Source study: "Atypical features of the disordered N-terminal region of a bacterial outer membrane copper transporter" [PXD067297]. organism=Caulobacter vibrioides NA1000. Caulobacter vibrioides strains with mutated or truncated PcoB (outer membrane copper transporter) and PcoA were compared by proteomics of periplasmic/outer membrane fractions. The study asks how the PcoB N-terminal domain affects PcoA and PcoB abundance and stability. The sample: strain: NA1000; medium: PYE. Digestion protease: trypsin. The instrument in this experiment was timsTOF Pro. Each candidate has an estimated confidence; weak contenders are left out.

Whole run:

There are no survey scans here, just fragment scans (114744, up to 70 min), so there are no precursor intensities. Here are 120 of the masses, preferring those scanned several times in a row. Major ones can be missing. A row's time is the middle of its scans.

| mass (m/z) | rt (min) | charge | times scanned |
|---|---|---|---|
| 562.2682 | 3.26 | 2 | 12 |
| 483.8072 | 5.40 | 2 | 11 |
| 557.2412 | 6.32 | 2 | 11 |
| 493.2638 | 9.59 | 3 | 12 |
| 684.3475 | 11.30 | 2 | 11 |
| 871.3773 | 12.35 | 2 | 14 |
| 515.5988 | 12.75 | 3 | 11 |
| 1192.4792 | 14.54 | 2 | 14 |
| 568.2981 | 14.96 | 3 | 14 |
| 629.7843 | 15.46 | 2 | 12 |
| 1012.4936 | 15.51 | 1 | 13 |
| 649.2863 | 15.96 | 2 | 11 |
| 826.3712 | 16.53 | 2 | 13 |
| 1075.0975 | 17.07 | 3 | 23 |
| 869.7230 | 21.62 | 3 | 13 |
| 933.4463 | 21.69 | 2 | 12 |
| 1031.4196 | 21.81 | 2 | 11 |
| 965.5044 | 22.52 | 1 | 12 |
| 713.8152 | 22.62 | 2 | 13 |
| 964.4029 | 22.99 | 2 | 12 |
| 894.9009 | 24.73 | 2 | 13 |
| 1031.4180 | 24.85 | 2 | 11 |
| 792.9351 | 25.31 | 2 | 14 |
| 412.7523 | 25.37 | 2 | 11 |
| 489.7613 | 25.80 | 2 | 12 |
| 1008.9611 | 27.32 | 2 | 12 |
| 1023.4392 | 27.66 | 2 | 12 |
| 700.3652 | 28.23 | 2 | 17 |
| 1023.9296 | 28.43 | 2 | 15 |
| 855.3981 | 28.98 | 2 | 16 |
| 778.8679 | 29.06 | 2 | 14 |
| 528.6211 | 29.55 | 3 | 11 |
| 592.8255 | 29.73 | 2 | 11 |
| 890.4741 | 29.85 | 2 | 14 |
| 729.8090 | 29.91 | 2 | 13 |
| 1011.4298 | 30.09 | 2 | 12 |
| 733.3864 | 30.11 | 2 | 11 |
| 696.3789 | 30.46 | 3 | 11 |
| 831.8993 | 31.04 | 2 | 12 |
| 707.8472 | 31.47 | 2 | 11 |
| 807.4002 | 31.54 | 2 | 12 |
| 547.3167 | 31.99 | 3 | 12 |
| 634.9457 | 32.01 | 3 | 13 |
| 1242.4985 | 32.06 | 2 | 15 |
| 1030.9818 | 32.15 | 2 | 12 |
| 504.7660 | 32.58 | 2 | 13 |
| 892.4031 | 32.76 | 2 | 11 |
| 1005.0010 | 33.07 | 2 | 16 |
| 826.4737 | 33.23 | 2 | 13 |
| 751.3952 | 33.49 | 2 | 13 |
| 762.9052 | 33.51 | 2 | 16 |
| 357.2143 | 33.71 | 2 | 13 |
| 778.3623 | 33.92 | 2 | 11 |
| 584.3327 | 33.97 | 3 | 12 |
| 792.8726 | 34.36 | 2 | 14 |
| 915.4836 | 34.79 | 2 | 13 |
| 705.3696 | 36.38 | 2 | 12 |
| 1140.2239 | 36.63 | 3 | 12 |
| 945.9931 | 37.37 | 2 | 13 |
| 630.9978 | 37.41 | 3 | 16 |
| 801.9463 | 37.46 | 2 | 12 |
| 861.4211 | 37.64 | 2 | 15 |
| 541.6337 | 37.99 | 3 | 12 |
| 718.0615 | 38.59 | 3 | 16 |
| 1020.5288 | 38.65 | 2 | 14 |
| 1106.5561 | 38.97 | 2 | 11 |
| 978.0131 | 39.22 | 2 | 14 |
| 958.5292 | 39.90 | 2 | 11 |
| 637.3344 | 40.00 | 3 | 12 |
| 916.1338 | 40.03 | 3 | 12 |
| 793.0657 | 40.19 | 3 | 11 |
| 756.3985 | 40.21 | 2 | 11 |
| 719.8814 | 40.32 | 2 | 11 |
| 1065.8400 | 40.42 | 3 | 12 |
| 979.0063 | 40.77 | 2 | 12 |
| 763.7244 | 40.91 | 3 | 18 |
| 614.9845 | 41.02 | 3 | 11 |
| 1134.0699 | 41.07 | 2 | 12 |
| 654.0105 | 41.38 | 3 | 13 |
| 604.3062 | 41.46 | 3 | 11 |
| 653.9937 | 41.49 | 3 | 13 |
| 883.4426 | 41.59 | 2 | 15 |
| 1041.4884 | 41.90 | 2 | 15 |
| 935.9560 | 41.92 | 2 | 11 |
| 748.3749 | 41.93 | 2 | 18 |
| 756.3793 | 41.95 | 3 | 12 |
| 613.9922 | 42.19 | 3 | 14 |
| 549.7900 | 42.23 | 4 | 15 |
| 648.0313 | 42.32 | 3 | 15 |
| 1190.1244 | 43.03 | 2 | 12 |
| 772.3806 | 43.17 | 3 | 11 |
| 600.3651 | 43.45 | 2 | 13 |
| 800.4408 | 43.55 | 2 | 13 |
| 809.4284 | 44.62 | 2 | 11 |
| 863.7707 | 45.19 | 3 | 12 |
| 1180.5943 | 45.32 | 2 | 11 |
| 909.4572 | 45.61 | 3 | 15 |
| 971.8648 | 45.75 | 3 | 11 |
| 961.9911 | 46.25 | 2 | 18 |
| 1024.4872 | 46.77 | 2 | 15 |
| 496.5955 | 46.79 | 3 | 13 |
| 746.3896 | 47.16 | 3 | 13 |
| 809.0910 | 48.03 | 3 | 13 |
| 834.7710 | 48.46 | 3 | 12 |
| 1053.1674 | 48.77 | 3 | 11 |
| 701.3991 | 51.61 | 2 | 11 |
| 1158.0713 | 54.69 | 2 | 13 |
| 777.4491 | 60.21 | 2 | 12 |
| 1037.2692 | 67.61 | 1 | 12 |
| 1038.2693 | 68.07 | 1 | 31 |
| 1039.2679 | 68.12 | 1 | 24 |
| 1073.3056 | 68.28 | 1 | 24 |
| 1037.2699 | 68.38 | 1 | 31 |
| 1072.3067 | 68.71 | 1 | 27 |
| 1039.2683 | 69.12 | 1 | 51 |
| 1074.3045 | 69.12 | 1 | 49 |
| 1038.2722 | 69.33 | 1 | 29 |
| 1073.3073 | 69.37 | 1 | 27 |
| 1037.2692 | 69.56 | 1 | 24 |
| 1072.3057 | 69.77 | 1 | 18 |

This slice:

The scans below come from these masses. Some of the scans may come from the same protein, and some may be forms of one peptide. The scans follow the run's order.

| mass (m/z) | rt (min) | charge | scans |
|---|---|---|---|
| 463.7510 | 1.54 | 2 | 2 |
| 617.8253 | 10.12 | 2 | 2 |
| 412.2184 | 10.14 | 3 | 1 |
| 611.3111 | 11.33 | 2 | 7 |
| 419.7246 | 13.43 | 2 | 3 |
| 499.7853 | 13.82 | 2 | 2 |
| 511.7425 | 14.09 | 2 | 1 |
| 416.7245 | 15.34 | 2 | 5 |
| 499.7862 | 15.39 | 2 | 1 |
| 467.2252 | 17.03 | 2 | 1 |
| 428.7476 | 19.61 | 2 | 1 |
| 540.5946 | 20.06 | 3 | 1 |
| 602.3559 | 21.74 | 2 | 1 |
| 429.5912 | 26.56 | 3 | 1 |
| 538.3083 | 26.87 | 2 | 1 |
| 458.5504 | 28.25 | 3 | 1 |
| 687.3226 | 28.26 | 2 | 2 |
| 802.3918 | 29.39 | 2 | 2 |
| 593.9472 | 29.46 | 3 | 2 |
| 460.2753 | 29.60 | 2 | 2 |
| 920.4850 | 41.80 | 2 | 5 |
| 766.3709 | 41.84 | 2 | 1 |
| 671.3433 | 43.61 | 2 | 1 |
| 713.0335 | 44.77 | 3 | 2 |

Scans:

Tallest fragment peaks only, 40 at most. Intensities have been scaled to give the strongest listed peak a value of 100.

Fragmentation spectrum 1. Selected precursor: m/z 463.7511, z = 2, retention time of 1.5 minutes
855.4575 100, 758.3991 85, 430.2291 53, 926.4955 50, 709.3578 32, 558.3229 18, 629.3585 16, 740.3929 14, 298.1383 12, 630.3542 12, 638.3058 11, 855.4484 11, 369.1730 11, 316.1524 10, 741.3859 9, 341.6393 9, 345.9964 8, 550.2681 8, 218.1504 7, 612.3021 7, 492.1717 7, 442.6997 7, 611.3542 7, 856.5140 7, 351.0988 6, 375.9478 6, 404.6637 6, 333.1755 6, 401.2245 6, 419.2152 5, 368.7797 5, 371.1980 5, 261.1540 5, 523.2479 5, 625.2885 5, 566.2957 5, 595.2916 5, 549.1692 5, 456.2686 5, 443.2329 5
Proposed peptide: APEAKPDAK
Probability correct: 99%
Alternative assignments: none found
Source protein: 3-methylmercaptopropionyl-CoA ligase (CCNA_00970, A0A0H3C895)
Fragment assignments: y_2 218.1504, b_3 298.1383, y_3-NH3 316.1524, y_3 333.1755, b_4 369.1730, y_7-NH3^2 371.1980, y_4 430.2291, y_5 558.3229, y_6-H2O 611.3542, y_6 629.3585, b_7 709.3578, y_7-H2O 740.3929, y_7-NH3 741.3859, y_7 758.3991, y_8 855.4575, prec 926.4955

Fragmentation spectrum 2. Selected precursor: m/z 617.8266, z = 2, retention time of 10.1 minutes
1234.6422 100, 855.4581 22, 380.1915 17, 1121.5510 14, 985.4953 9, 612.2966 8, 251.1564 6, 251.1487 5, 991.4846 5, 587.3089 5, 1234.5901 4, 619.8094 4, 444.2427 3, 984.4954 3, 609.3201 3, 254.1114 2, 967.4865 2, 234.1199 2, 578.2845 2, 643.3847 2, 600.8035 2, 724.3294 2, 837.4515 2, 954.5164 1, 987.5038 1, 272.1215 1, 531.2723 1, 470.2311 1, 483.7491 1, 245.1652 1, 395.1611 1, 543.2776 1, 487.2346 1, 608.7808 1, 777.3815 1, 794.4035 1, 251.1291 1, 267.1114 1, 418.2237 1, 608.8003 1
Proposed peptide: LHEPDKAEAPK
Probability correct: 99%
Alternative assignments: none found
Source protein: 3-methylmercaptopropionyl-CoA ligase (CCNA_00970, A0A0H3C895)
Fragment assignments: b_2 251.1487, int. AEA-H2O 254.1114, int. AEA 272.1215, b_3 380.1915, y_4 444.2427, y_9-H2O^2 483.7491, b_9-H2O^2 487.2346, int. PDKAEA 612.2966, y_6 643.3847, y_8-H2O 837.4515, y_8 855.4581, y_9 984.4954, b_9 991.4846, y_10 1121.5510, prec 1234.6422

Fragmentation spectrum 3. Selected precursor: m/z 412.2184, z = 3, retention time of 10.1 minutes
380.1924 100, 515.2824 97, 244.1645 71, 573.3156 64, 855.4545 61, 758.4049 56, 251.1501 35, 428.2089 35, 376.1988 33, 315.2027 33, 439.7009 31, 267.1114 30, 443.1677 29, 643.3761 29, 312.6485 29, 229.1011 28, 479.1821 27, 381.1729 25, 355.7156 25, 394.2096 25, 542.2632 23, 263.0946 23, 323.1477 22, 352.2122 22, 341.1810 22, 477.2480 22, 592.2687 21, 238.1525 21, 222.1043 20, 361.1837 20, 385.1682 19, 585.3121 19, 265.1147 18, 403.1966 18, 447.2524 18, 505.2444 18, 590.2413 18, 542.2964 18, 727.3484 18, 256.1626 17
Same neutral mass as scan 2, in a different charge state and at about the same time. Shared peaks include scan 2's b_2, b_3, y_6 and y_8.
Proposed peptide: LHEPDKAEAPK
Probability correct: 99%
Alternative assignments: none found
Source protein: 3-methylmercaptopropionyl-CoA ligase (CCNA_00970, A0A0H3C895)
Fragment assignments: y_2 244.1645, b_2 251.1501, y_3 315.2027, int. PDK 341.1810, b_3 380.1924, b_4 477.2480, y_5 515.2824, b_5 592.2687, y_6 643.3761, y_7 758.4049, y_8 855.4545

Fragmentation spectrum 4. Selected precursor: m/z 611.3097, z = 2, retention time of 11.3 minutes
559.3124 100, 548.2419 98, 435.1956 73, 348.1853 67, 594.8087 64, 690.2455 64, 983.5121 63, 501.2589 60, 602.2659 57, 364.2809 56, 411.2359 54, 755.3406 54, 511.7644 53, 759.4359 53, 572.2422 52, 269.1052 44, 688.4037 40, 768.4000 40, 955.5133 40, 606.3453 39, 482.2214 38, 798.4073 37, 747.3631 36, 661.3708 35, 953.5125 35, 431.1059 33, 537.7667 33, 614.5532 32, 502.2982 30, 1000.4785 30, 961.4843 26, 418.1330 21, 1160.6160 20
Proposed peptide: HMGHAGAIVSGGK
Probability correct: 90%
Alternative assignments: none found
Source protein: Succinate--CoA ligase [ADP-forming] subunit alpha (sucD, A0A0H3C3C4)
Fragment assignments: b_2 269.1052, y_4 348.1853, y_8 688.4037, y_9 759.4359, y_11 953.5125, b_10 961.4843, b_11-H2O 1000.4785

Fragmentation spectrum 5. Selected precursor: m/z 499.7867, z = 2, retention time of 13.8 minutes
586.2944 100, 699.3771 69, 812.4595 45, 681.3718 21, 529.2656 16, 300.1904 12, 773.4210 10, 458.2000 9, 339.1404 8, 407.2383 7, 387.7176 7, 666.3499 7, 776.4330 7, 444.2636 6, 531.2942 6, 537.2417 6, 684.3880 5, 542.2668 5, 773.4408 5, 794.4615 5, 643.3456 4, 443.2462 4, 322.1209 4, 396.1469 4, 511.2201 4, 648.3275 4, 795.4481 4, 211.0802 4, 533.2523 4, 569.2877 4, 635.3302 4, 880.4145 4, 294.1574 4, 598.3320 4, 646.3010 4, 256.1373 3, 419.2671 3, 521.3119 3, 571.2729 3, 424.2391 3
Proposed peptide: SVLIGSH(+57.02)TK
Probability correct: 65%
Alternative assignments: SVLIGSHTK(+57.02) 5%
Localization is not certain.
Source protein: Succinate--CoA ligase [ADP-forming] subunit alpha (sucD, A0A0H3C3C4), if the peptide is right
Fragment assignments for the leading candidate: y_4-H2O^2 256.1373, b_3 300.1904, int. GSH(+57.02) 339.1404, y_4 529.2656, y_5 586.2944, y_6-H2O 681.3718, y_6 699.3771, y_7 812.4595

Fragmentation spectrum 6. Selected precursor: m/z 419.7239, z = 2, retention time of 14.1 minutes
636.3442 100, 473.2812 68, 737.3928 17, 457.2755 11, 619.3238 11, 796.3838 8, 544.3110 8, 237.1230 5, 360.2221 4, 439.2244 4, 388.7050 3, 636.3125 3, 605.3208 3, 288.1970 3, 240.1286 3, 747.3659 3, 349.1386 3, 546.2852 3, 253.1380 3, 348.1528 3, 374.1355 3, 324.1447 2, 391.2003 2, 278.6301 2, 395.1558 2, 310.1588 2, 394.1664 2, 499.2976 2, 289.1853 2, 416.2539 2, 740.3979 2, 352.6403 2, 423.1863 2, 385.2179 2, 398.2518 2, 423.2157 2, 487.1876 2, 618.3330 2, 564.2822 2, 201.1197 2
Proposed peptide: TTYGQIR
Probability correct: 99%
Alternative assignments: none found
Source protein: 3-methylmercaptopropionyl-CoA ligase (CCNA_00970, A0A0H3C895)
Fragment assignments: y_5-NH3^2 310.1588, b_3-H2O 348.1528, y_3-H2O 398.2518, b_4 423.1863, y_4 473.2812, y_5-NH3 619.3238, y_5 636.3442, y_6 737.3928

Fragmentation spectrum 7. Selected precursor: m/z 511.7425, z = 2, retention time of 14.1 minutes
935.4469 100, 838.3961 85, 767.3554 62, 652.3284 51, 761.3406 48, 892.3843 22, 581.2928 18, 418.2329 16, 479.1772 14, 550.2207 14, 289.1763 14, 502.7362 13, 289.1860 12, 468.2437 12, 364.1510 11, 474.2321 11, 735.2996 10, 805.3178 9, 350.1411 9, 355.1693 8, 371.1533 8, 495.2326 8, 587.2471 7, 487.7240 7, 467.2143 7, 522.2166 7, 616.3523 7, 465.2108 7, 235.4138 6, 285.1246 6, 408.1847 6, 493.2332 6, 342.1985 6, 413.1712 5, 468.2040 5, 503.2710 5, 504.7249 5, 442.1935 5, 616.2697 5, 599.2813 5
Proposed peptide: SPADAYEAAK
Probability correct: 99%
Alternative assignments: none found
Source protein: 3-methylmercaptopropionyl-CoA ligase (CCNA_00970, A0A0H3C895)
Fragment assignments: y_3 289.1860, int. AYE 364.1510, b_4 371.1533, y_4 418.2329, b_5 442.1935, int. DAYE 479.1772, prec-H2O^2 502.7362, y_5 581.2928, b_6-H2O 587.2471, y_6 652.3284, y_7 767.3554, y_8 838.3961, y_9 935.4469

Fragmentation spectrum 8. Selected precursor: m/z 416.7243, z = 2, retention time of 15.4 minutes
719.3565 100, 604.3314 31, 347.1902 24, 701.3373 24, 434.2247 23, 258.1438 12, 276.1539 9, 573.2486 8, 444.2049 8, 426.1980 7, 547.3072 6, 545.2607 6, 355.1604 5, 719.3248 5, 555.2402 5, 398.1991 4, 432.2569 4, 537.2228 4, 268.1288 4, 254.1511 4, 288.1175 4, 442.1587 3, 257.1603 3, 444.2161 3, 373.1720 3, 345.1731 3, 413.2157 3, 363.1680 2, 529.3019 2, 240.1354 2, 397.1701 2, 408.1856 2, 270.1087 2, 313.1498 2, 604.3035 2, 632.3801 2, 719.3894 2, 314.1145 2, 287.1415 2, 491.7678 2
Proposed peptide: not identified

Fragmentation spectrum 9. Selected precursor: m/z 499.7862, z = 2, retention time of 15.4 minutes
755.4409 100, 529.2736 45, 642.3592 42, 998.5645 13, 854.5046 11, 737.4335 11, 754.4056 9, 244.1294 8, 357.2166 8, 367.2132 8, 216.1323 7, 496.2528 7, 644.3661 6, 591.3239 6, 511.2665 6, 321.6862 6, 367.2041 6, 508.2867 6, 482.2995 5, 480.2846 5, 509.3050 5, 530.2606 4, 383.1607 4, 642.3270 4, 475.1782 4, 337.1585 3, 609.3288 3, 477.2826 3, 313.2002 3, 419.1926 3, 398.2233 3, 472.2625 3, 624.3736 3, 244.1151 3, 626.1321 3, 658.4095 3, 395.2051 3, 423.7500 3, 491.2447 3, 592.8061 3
Proposed peptide: (+57.02)-SVLIGSHTK
Probability correct: 85%
Alternative assignments: none found
Source protein: Succinate--CoA ligase [ADP-forming] subunit alpha (sucD, A0A0H3C3C4)
Fragment assignments: a_2 216.1323, b_2 244.1294, y_6^2 321.6862, b_3 357.2166, b_7-H2O^2 367.2041, y_3-H2O 367.2132, int. IGSH 395.2051, b_5-H2O 509.3050, y_5-H2O 511.2665, y_5 529.2736, y_6 642.3592, y_7-H2O 737.4335, y_7 755.4409, y_8 854.5046, prec 998.5645

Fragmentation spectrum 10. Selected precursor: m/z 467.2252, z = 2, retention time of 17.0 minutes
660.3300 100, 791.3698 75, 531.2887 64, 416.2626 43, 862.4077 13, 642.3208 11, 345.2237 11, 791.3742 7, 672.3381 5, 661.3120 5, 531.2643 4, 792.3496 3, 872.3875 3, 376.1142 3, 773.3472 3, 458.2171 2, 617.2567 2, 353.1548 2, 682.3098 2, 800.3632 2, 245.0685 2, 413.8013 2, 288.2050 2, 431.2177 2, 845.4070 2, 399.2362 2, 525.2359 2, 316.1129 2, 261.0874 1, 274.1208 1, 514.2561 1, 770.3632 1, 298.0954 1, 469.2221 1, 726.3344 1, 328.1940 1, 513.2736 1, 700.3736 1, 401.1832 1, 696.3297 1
Proposed peptide: AAMEDAGIR
Probability correct: 99%
Alternative assignments: none found
Source protein: Succinate--CoA ligase [ADP-forming] subunit alpha (sucD, A0A0H3C3C4)
Fragment assignments: b_3 274.1208, y_2 288.2050, int. EDA 316.1129, y_3-NH3 328.1940, y_3 345.2237, int. MED 376.1142, y_4-NH3 399.2362, y_4 416.2626, prec-H2O^2 458.2171, y_5-H2O 513.2736, y_5-NH3 514.2561, y_5 531.2887, y_6-H2O 642.3208, y_6 660.3300, y_7 791.3698, y_8 862.4077

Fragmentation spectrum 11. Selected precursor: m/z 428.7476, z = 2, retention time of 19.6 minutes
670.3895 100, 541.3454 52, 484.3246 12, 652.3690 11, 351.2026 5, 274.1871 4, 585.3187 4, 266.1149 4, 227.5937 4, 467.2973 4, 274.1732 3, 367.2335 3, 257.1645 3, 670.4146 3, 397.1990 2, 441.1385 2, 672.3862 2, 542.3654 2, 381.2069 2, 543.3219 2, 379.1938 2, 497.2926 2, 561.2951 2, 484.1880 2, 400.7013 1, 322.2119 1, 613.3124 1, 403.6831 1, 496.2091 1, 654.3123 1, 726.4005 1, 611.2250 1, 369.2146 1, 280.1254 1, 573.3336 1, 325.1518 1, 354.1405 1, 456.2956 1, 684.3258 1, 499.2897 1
Proposed peptide: SVEGPIVR
Probability correct: 99%
Alternative assignments: none found
Source protein: 3-methylmercaptopropionyl-CoA ligase (CCNA_00970, A0A0H3C895)
Fragment assignments: y_2-NH3 257.1645, y_2 274.1871, int. GPIV 367.2335, y_4-NH3 467.2973, y_4 484.3246, y_5 541.3454, y_6-H2O 652.3690, y_6 670.3895

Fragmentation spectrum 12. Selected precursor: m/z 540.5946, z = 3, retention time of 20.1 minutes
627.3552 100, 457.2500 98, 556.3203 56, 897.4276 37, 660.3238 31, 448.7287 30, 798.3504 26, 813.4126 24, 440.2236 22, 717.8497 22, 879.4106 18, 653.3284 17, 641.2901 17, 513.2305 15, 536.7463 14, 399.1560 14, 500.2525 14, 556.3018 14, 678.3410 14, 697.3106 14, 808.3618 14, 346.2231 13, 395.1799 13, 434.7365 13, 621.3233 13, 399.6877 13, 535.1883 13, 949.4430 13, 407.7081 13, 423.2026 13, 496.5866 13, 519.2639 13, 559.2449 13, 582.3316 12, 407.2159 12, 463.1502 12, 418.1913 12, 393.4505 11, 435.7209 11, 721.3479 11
Proposed peptide: GGAEDKIAAM(+15.99)EDAGIR
Probability correct: 90%
Alternative assignments: none found
Source protein: Succinate--CoA ligase [ADP-forming] subunit alpha (sucD, A0A0H3C3C4)
Fragment assignments: y_7-H2O^2 395.1799, prec-CH4SO^3 519.2639, y_12^2 653.3284, y_13^2 717.8497, b_9 813.4126, y_9 949.4430

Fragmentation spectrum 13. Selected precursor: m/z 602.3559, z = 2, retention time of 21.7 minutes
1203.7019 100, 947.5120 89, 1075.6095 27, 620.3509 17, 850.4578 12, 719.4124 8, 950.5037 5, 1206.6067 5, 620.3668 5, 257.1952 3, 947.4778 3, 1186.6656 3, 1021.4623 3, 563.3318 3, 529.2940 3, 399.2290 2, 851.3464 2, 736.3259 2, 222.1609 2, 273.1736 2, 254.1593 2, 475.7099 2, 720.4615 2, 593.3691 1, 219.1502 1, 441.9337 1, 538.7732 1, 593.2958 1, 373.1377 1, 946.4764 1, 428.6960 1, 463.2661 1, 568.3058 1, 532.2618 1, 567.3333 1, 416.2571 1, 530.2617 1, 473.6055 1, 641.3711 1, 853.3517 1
Proposed peptide: KKPMVGFIAGR
Probability correct: 99%
Alternative assignments: none found
Source protein: Succinate--CoA ligase [ADP-forming] subunit alpha (sucD, A0A0H3C3C4)
Fragment assignments: b_2 257.1952, y_4-NH3 399.2290, y_4 416.2571, y_5 563.3318, b_5-NH3 567.3333, y_6 620.3509, b_6 641.3711, y_7 719.4124, y_8 850.4578, y_9 947.5120, y_10 1075.6095, prec 1203.7019

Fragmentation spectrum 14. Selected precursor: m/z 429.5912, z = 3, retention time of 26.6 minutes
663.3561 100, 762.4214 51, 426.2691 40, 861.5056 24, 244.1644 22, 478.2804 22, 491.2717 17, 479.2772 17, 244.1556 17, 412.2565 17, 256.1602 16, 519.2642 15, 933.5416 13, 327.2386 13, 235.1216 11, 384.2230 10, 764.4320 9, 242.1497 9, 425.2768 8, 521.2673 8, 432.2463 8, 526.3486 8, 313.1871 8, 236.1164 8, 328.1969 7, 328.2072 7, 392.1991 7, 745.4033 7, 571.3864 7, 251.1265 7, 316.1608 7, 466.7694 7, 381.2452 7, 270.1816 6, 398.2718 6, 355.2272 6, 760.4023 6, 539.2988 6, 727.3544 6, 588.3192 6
Proposed peptide: VALAAVVGQPHPK
Probability correct: 99%
Alternative assignments: none found
Source protein: 3-methylmercaptopropionyl-CoA ligase (CCNA_00970, A0A0H3C895)
Fragment assignments: int. AAV 242.1497, y_2 244.1644, int. AVV 270.1816, a_4 327.2386, b_4 355.2272, int. VVGQ 384.2230, a_5 398.2718, b_5 426.2691, y_9^2 466.7694, y_4 478.2804, y_6 663.3561, y_7-NH3 745.4033, y_7 762.4214, y_8 861.5056

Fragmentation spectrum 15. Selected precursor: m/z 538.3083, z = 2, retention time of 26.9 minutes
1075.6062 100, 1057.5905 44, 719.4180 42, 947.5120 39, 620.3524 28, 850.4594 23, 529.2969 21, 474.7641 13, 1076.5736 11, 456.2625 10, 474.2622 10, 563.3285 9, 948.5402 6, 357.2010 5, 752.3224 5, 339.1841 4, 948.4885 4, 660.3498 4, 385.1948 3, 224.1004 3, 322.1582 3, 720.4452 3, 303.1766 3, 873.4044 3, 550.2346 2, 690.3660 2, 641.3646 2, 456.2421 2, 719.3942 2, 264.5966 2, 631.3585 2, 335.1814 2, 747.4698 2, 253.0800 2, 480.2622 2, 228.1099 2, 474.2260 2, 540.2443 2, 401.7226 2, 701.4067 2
Compared with scan 13, this peptide measures about 128.10 Da lighter. Shared peaks include that scan's y_5, y_6, y_7, y_8 and y_9.
Proposed peptide: KPMVGFIAGR
Probability correct: 99%
Alternative assignments: none found
Source protein: Succinate--CoA ligase [ADP-forming] subunit alpha (sucD, A0A0H3C3C4)
Fragment assignments: y_3 303.1766, b_3-H2O 339.1841, b_4 456.2625, y_9^2 474.2622, prec-H2O^2 529.2969, y_5 563.3285, y_6 620.3524, b_6 660.3498, y_7 719.4180, y_8 850.4594, y_9 947.5120, prec 1075.6062

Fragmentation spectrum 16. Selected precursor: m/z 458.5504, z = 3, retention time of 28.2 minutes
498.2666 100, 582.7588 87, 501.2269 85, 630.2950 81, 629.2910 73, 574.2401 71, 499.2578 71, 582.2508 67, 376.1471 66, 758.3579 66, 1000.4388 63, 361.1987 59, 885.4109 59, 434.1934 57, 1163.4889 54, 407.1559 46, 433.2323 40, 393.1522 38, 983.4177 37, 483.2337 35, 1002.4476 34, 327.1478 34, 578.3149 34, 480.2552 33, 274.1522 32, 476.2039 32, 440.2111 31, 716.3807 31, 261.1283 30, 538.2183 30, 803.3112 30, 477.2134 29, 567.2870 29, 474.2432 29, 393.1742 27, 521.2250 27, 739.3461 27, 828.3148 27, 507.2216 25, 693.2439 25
Proposed peptide: LPYDQQMHWR
Probability correct: 99%
Alternative assignments: none found
Source protein: 3-methylmercaptopropionyl-CoA ligase (CCNA_00970, A0A0H3C895)
Fragment assignments: y_2 361.1987, int. PYD 376.1471, int. YDQ 407.1559, y_3 498.2666, b_8^2 507.2216, y_8^2 582.2508, y_4 629.2910, y_6 885.4109, y_7-NH3 983.4177, y_7 1000.4388, y_8 1163.4889

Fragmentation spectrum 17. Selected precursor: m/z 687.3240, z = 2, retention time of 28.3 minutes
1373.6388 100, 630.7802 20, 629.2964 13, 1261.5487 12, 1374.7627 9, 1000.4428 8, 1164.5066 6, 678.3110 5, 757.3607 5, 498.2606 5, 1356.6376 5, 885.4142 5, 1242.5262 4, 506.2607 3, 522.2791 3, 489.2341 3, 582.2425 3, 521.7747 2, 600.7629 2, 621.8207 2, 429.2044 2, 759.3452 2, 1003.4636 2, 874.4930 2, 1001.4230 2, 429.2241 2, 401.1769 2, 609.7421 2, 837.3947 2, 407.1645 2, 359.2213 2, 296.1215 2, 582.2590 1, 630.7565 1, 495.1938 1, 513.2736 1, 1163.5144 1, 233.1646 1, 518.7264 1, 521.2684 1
Same neutral mass as scan 16, in a different charge state and at about the same time. Recurring here: that scan's y_3, y_4, y_6, y_7, y_8 and y_8^2.
Proposed peptide: LPYDQQMHWR
Probability correct: 99%
Alternative assignments: none found
Source protein: 3-methylmercaptopropionyl-CoA ligase (CCNA_00970, A0A0H3C895)
Fragment assignments: b_4 489.2341, y_3 498.2606, y_8^2 582.2590, y_4 629.2964, y_9^2 630.7802, prec-H2O^2 678.3110, y_5 757.3607, y_6 885.4142, y_7 1000.4428, y_8 1163.5144, y_9-H2O 1242.5262, prec 1373.6388

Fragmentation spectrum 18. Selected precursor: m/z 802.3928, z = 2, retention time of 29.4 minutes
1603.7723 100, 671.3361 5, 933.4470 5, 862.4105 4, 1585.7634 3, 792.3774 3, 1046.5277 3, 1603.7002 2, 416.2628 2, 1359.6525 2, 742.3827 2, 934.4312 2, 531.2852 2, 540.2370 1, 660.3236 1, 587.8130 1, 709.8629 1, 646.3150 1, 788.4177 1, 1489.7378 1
Compared with scan 10, the neutral mass is about 670.34 Da heavier. Shared peaks include that scan's y_4, y_5, y_6 and y_8.
Proposed peptide: GGAEDKIAAMEDAGIR
Probability correct: 99%
Alternative assignments: none found
Source protein: Succinate--CoA ligase [ADP-forming] subunit alpha (sucD, A0A0H3C3C4)
Fragment assignments: y_4 416.2628, y_5 531.2852, b_6-H2O 540.2370, y_11^2 587.8130, y_6 660.3236, b_7 671.3361, y_13^2 709.8629, b_8 742.3827, y_8 862.4105, y_9 933.4470, y_10 1046.5277, y_14 1489.7378, prec 1603.7723

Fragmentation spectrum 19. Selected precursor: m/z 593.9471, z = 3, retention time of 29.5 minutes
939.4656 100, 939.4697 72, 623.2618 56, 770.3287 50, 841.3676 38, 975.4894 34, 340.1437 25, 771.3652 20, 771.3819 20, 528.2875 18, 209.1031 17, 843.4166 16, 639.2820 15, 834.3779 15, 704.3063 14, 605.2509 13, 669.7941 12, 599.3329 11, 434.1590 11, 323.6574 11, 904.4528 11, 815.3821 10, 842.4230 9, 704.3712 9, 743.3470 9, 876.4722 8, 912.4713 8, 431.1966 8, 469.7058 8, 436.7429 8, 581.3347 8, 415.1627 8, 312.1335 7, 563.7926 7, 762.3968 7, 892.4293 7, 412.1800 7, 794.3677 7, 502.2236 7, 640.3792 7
Proposed peptide: AHMPADFAPAGDAPHFK
Probability correct: 99%
Alternative assignments: none found
Source protein: 3-methylmercaptopropionyl-CoA ligase (CCNA_00970, A0A0H3C895)
Fragment assignments: b_2 209.1031, b_6^2 312.1335, b_3 340.1437, b_8-H2O^2 412.1800, int. MPAD 415.1627, y_4 528.2875, y_5 599.3329, b_6-H2O 605.2509, b_6 623.2618, b_7 770.3287, y_7 771.3819, b_8 841.3676, y_8 842.4230, y_9 939.4697

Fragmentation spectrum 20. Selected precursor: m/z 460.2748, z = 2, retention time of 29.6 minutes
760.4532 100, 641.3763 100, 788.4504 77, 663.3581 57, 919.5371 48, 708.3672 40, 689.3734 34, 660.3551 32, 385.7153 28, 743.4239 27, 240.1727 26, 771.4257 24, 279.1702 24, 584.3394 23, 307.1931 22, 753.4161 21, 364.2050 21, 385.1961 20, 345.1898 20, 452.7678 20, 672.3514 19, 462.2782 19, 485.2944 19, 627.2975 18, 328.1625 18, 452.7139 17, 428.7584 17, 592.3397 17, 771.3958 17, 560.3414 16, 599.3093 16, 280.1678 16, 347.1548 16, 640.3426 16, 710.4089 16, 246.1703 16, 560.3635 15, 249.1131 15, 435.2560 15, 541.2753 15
Relative to scan 13, this peptide measures about 284.16 Da lighter. The peaks in common include that scan's b_6. Shifted by that mass: that scan's y_5 to 279.1702 (y_2 here), y_7 to 435.2560 (y_4 here), y_9 to 663.3581 (y_6 here).
Proposed peptide: KKPMVGFI
Probability correct: 85%
Alternative assignments: none found
Source protein: Succinate--CoA ligase [ADP-forming] subunit alpha (sucD, A0A0H3C3C4)
Fragment assignments: b_2-NH3 240.1727, y_2 279.1702, b_7-H2O^2 385.7153, y_4 435.2560, b_4 485.2944, b_6 641.3763, y_6 663.3581, a_7 760.4532, b_7-NH3 771.4257, b_7 788.4504

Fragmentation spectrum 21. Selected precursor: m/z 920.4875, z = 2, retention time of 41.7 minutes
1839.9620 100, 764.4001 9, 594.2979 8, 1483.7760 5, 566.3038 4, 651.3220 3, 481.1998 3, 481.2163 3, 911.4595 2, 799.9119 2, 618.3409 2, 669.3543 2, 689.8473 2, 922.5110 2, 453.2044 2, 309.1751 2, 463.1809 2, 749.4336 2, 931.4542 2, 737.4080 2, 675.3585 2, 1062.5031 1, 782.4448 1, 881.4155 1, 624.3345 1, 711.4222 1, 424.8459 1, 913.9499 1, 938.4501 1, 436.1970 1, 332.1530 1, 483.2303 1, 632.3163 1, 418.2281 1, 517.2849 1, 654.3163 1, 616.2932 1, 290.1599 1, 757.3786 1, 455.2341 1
Proposed peptide: GGQTHIGLPVFDTVAEAK
Probability correct: 90%
Alternative assignments: none found
Source protein: Succinate--CoA ligase [ADP-forming] subunit alpha (sucD, A0A0H3C3C4)
Fragment assignments: y_4 418.2281, b_5 481.2163, a_6 566.3038, b_6 594.2979, y_6 618.3409, b_7 651.3220, b_8 764.4001, prec 1839.9620

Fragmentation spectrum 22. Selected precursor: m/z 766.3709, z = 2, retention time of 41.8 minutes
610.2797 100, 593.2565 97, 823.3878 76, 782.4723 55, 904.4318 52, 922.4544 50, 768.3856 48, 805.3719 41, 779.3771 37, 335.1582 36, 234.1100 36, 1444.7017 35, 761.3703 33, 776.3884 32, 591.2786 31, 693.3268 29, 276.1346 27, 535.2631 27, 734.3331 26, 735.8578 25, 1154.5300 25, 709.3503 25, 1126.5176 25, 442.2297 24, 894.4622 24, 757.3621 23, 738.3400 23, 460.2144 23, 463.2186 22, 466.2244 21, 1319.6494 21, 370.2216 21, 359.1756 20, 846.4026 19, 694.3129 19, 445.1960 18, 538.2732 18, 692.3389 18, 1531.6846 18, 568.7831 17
Proposed peptide: SGTLTYEAVFQTTN
Probability correct: 90%
Alternative assignments: none found
Source protein: Succinate--CoA ligase [ADP-forming] subunit alpha (sucD, A0A0H3C3C4)
Fragment assignments: y_2 234.1100, int. FQ 276.1346, y_3 335.1582, b_5-H2O 442.2297, y_4 463.2186, y_5-NH3 593.2565, y_5 610.2797, y_6 709.3503, b_7-H2O 734.3331, prec-H2O^2 757.3621, b_8-H2O 805.3719, b_8 823.3878, a_9 894.4622, b_9 922.4544, y_13 1444.7017

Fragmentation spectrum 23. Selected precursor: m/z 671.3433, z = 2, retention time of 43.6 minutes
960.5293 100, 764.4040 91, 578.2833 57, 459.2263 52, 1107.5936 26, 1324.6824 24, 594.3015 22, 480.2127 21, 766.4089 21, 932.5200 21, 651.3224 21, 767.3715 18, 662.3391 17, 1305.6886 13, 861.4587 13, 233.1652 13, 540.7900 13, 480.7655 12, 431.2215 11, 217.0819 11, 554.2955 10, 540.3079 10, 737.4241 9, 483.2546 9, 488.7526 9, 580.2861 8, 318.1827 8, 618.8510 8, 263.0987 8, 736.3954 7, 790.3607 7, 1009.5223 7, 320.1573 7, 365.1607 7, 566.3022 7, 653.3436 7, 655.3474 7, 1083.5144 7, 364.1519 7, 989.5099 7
Compared with scan 21, this peptide measures about 498.29 Da lighter. Shared peaks include that scan's b_6, b_7 and b_8.
Proposed peptide: GGQTHIGLPVFDT
Probability correct: 99%
Alternative assignments: none found
Source protein: Succinate--CoA ligase [ADP-forming] subunit alpha (sucD, A0A0H3C3C4)
Fragment assignments: y_2-H2O 217.0819, y_3-H2O 364.1519, int. PVFD 459.2263, b_10^2 480.7655, b_11^2 554.2955, a_6 566.3022, y_5 578.2833, b_6 594.3015, b_7 651.3224, prec-H2O^2 662.3391, b_8 764.4040, b_9 861.4587, b_10 960.5293, b_11 1107.5936

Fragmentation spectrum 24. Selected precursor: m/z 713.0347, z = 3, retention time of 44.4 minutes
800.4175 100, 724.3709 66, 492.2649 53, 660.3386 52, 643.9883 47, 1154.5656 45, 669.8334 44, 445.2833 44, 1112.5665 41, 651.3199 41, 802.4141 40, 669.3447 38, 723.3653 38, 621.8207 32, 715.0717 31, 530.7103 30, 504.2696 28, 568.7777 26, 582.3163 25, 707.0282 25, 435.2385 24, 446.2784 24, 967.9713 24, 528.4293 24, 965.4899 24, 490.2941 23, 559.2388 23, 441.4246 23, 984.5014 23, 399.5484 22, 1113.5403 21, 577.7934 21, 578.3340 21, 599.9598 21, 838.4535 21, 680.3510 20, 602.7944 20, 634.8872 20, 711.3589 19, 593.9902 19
Proposed peptide: LKEGETAAPQEFIDYLQGK
Probability correct: 90%
Alternative assignments: none found
Source protein: 3-methylmercaptopropionyl-CoA ligase (CCNA_00970, A0A0H3C895)
Fragment assignments: y_4 445.2833, y_8^2 492.2649, b_10-H2O^2 504.2696, b_11-H2O^2 568.7777, b_11^2 577.7934, b_12^2 651.3199, y_11-H2O^2 660.3386, y_11^2 669.3447, prec-H2O^3 707.0282, b_7-H2O 711.3589, y_6 723.3653, b_8 800.4175, y_8-H2O 965.4899, y_9 1112.5665, b_11 1154.5656

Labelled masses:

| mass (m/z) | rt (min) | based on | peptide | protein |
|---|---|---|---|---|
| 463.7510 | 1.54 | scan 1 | APEAKPDAK | 3-methylmercaptopropionyl-CoA ligase (A0A0H3C895) |
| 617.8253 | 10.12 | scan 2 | LHEPDKAEAPK | 3-methylmercaptopropionyl-CoA ligase (A0A0H3C895) |
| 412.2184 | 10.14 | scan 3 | LHEPDKAEAPK | 3-methylmercaptopropionyl-CoA ligase (A0A0H3C895) |
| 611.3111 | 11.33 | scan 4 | HMGHAGAIVSGGK | sucD |
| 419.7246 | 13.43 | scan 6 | TTYGQIR | 3-methylmercaptopropionyl-CoA ligase (A0A0H3C895) |
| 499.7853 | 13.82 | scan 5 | SVLIGSH(+57.02)TK (uncertain) | sucD, if the peptide is right |
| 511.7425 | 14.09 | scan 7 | SPADAYEAAK | 3-methylmercaptopropionyl-CoA ligase (A0A0H3C895) |
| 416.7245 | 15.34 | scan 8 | unknown | - |
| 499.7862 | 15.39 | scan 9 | (+57.02)-SVLIGSHTK | sucD |
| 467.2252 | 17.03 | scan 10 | AAMEDAGIR | sucD |
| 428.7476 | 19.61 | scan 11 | SVEGPIVR | 3-methylmercaptopropionyl-CoA ligase (A0A0H3C895) |
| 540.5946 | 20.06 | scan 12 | GGAEDKIAAM(+15.99)EDAGIR | sucD |
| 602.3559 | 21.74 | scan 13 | KKPMVGFIAGR | sucD |
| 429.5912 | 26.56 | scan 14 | VALAAVVGQPHPK | 3-methylmercaptopropionyl-CoA ligase (A0A0H3C895) |
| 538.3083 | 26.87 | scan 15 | KPMVGFIAGR | sucD |
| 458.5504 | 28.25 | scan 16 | LPYDQQMHWR | 3-methylmercaptopropionyl-CoA ligase (A0A0H3C895) |
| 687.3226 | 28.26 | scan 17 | LPYDQQMHWR | 3-methylmercaptopropionyl-CoA ligase (A0A0H3C895) |
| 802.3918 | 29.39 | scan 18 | GGAEDKIAAMEDAGIR | sucD |
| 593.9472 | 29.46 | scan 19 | AHMPADFAPAGDAPHFK | 3-methylmercaptopropionyl-CoA ligase (A0A0H3C895) |
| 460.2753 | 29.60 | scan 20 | KKPMVGFI | sucD |
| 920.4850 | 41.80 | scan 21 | GGQTHIGLPVFDTVAEAK | sucD |
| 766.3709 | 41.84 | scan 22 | SGTLTYEAVFQTTN | sucD |
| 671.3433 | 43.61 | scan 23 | GGQTHIGLPVFDT | sucD |
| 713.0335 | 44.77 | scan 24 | LKEGETAAPQEFIDYLQGK | 3-methylmercaptopropionyl-CoA ligase (A0A0H3C895) |

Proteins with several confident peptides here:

- Scans 1, 2, 3, 6, 7, 11, 14, 16, 17, 19 and 24: 9 peptides of 3-methylmercaptopropionyl-CoA ligase (CCNA_00970, A0A0H3C895). These scans cover residues 32-46, 145-161, 355-364, 468-480, 491-509, 689-697, 706-716 and 919-928 of its 1006 residues.
- Scans 4, 9, 10, 12, 13, 15, 18, 20, 21, 22 and 23: 10 peptides of Succinate--CoA ligase [ADP-forming] subunit alpha (sucD, A0A0H3C3C4). These scans cover residues 2-10, 44-61, 154-167, 231-241 and 248-276 of its 294 residues. Scan 5 may belong here too.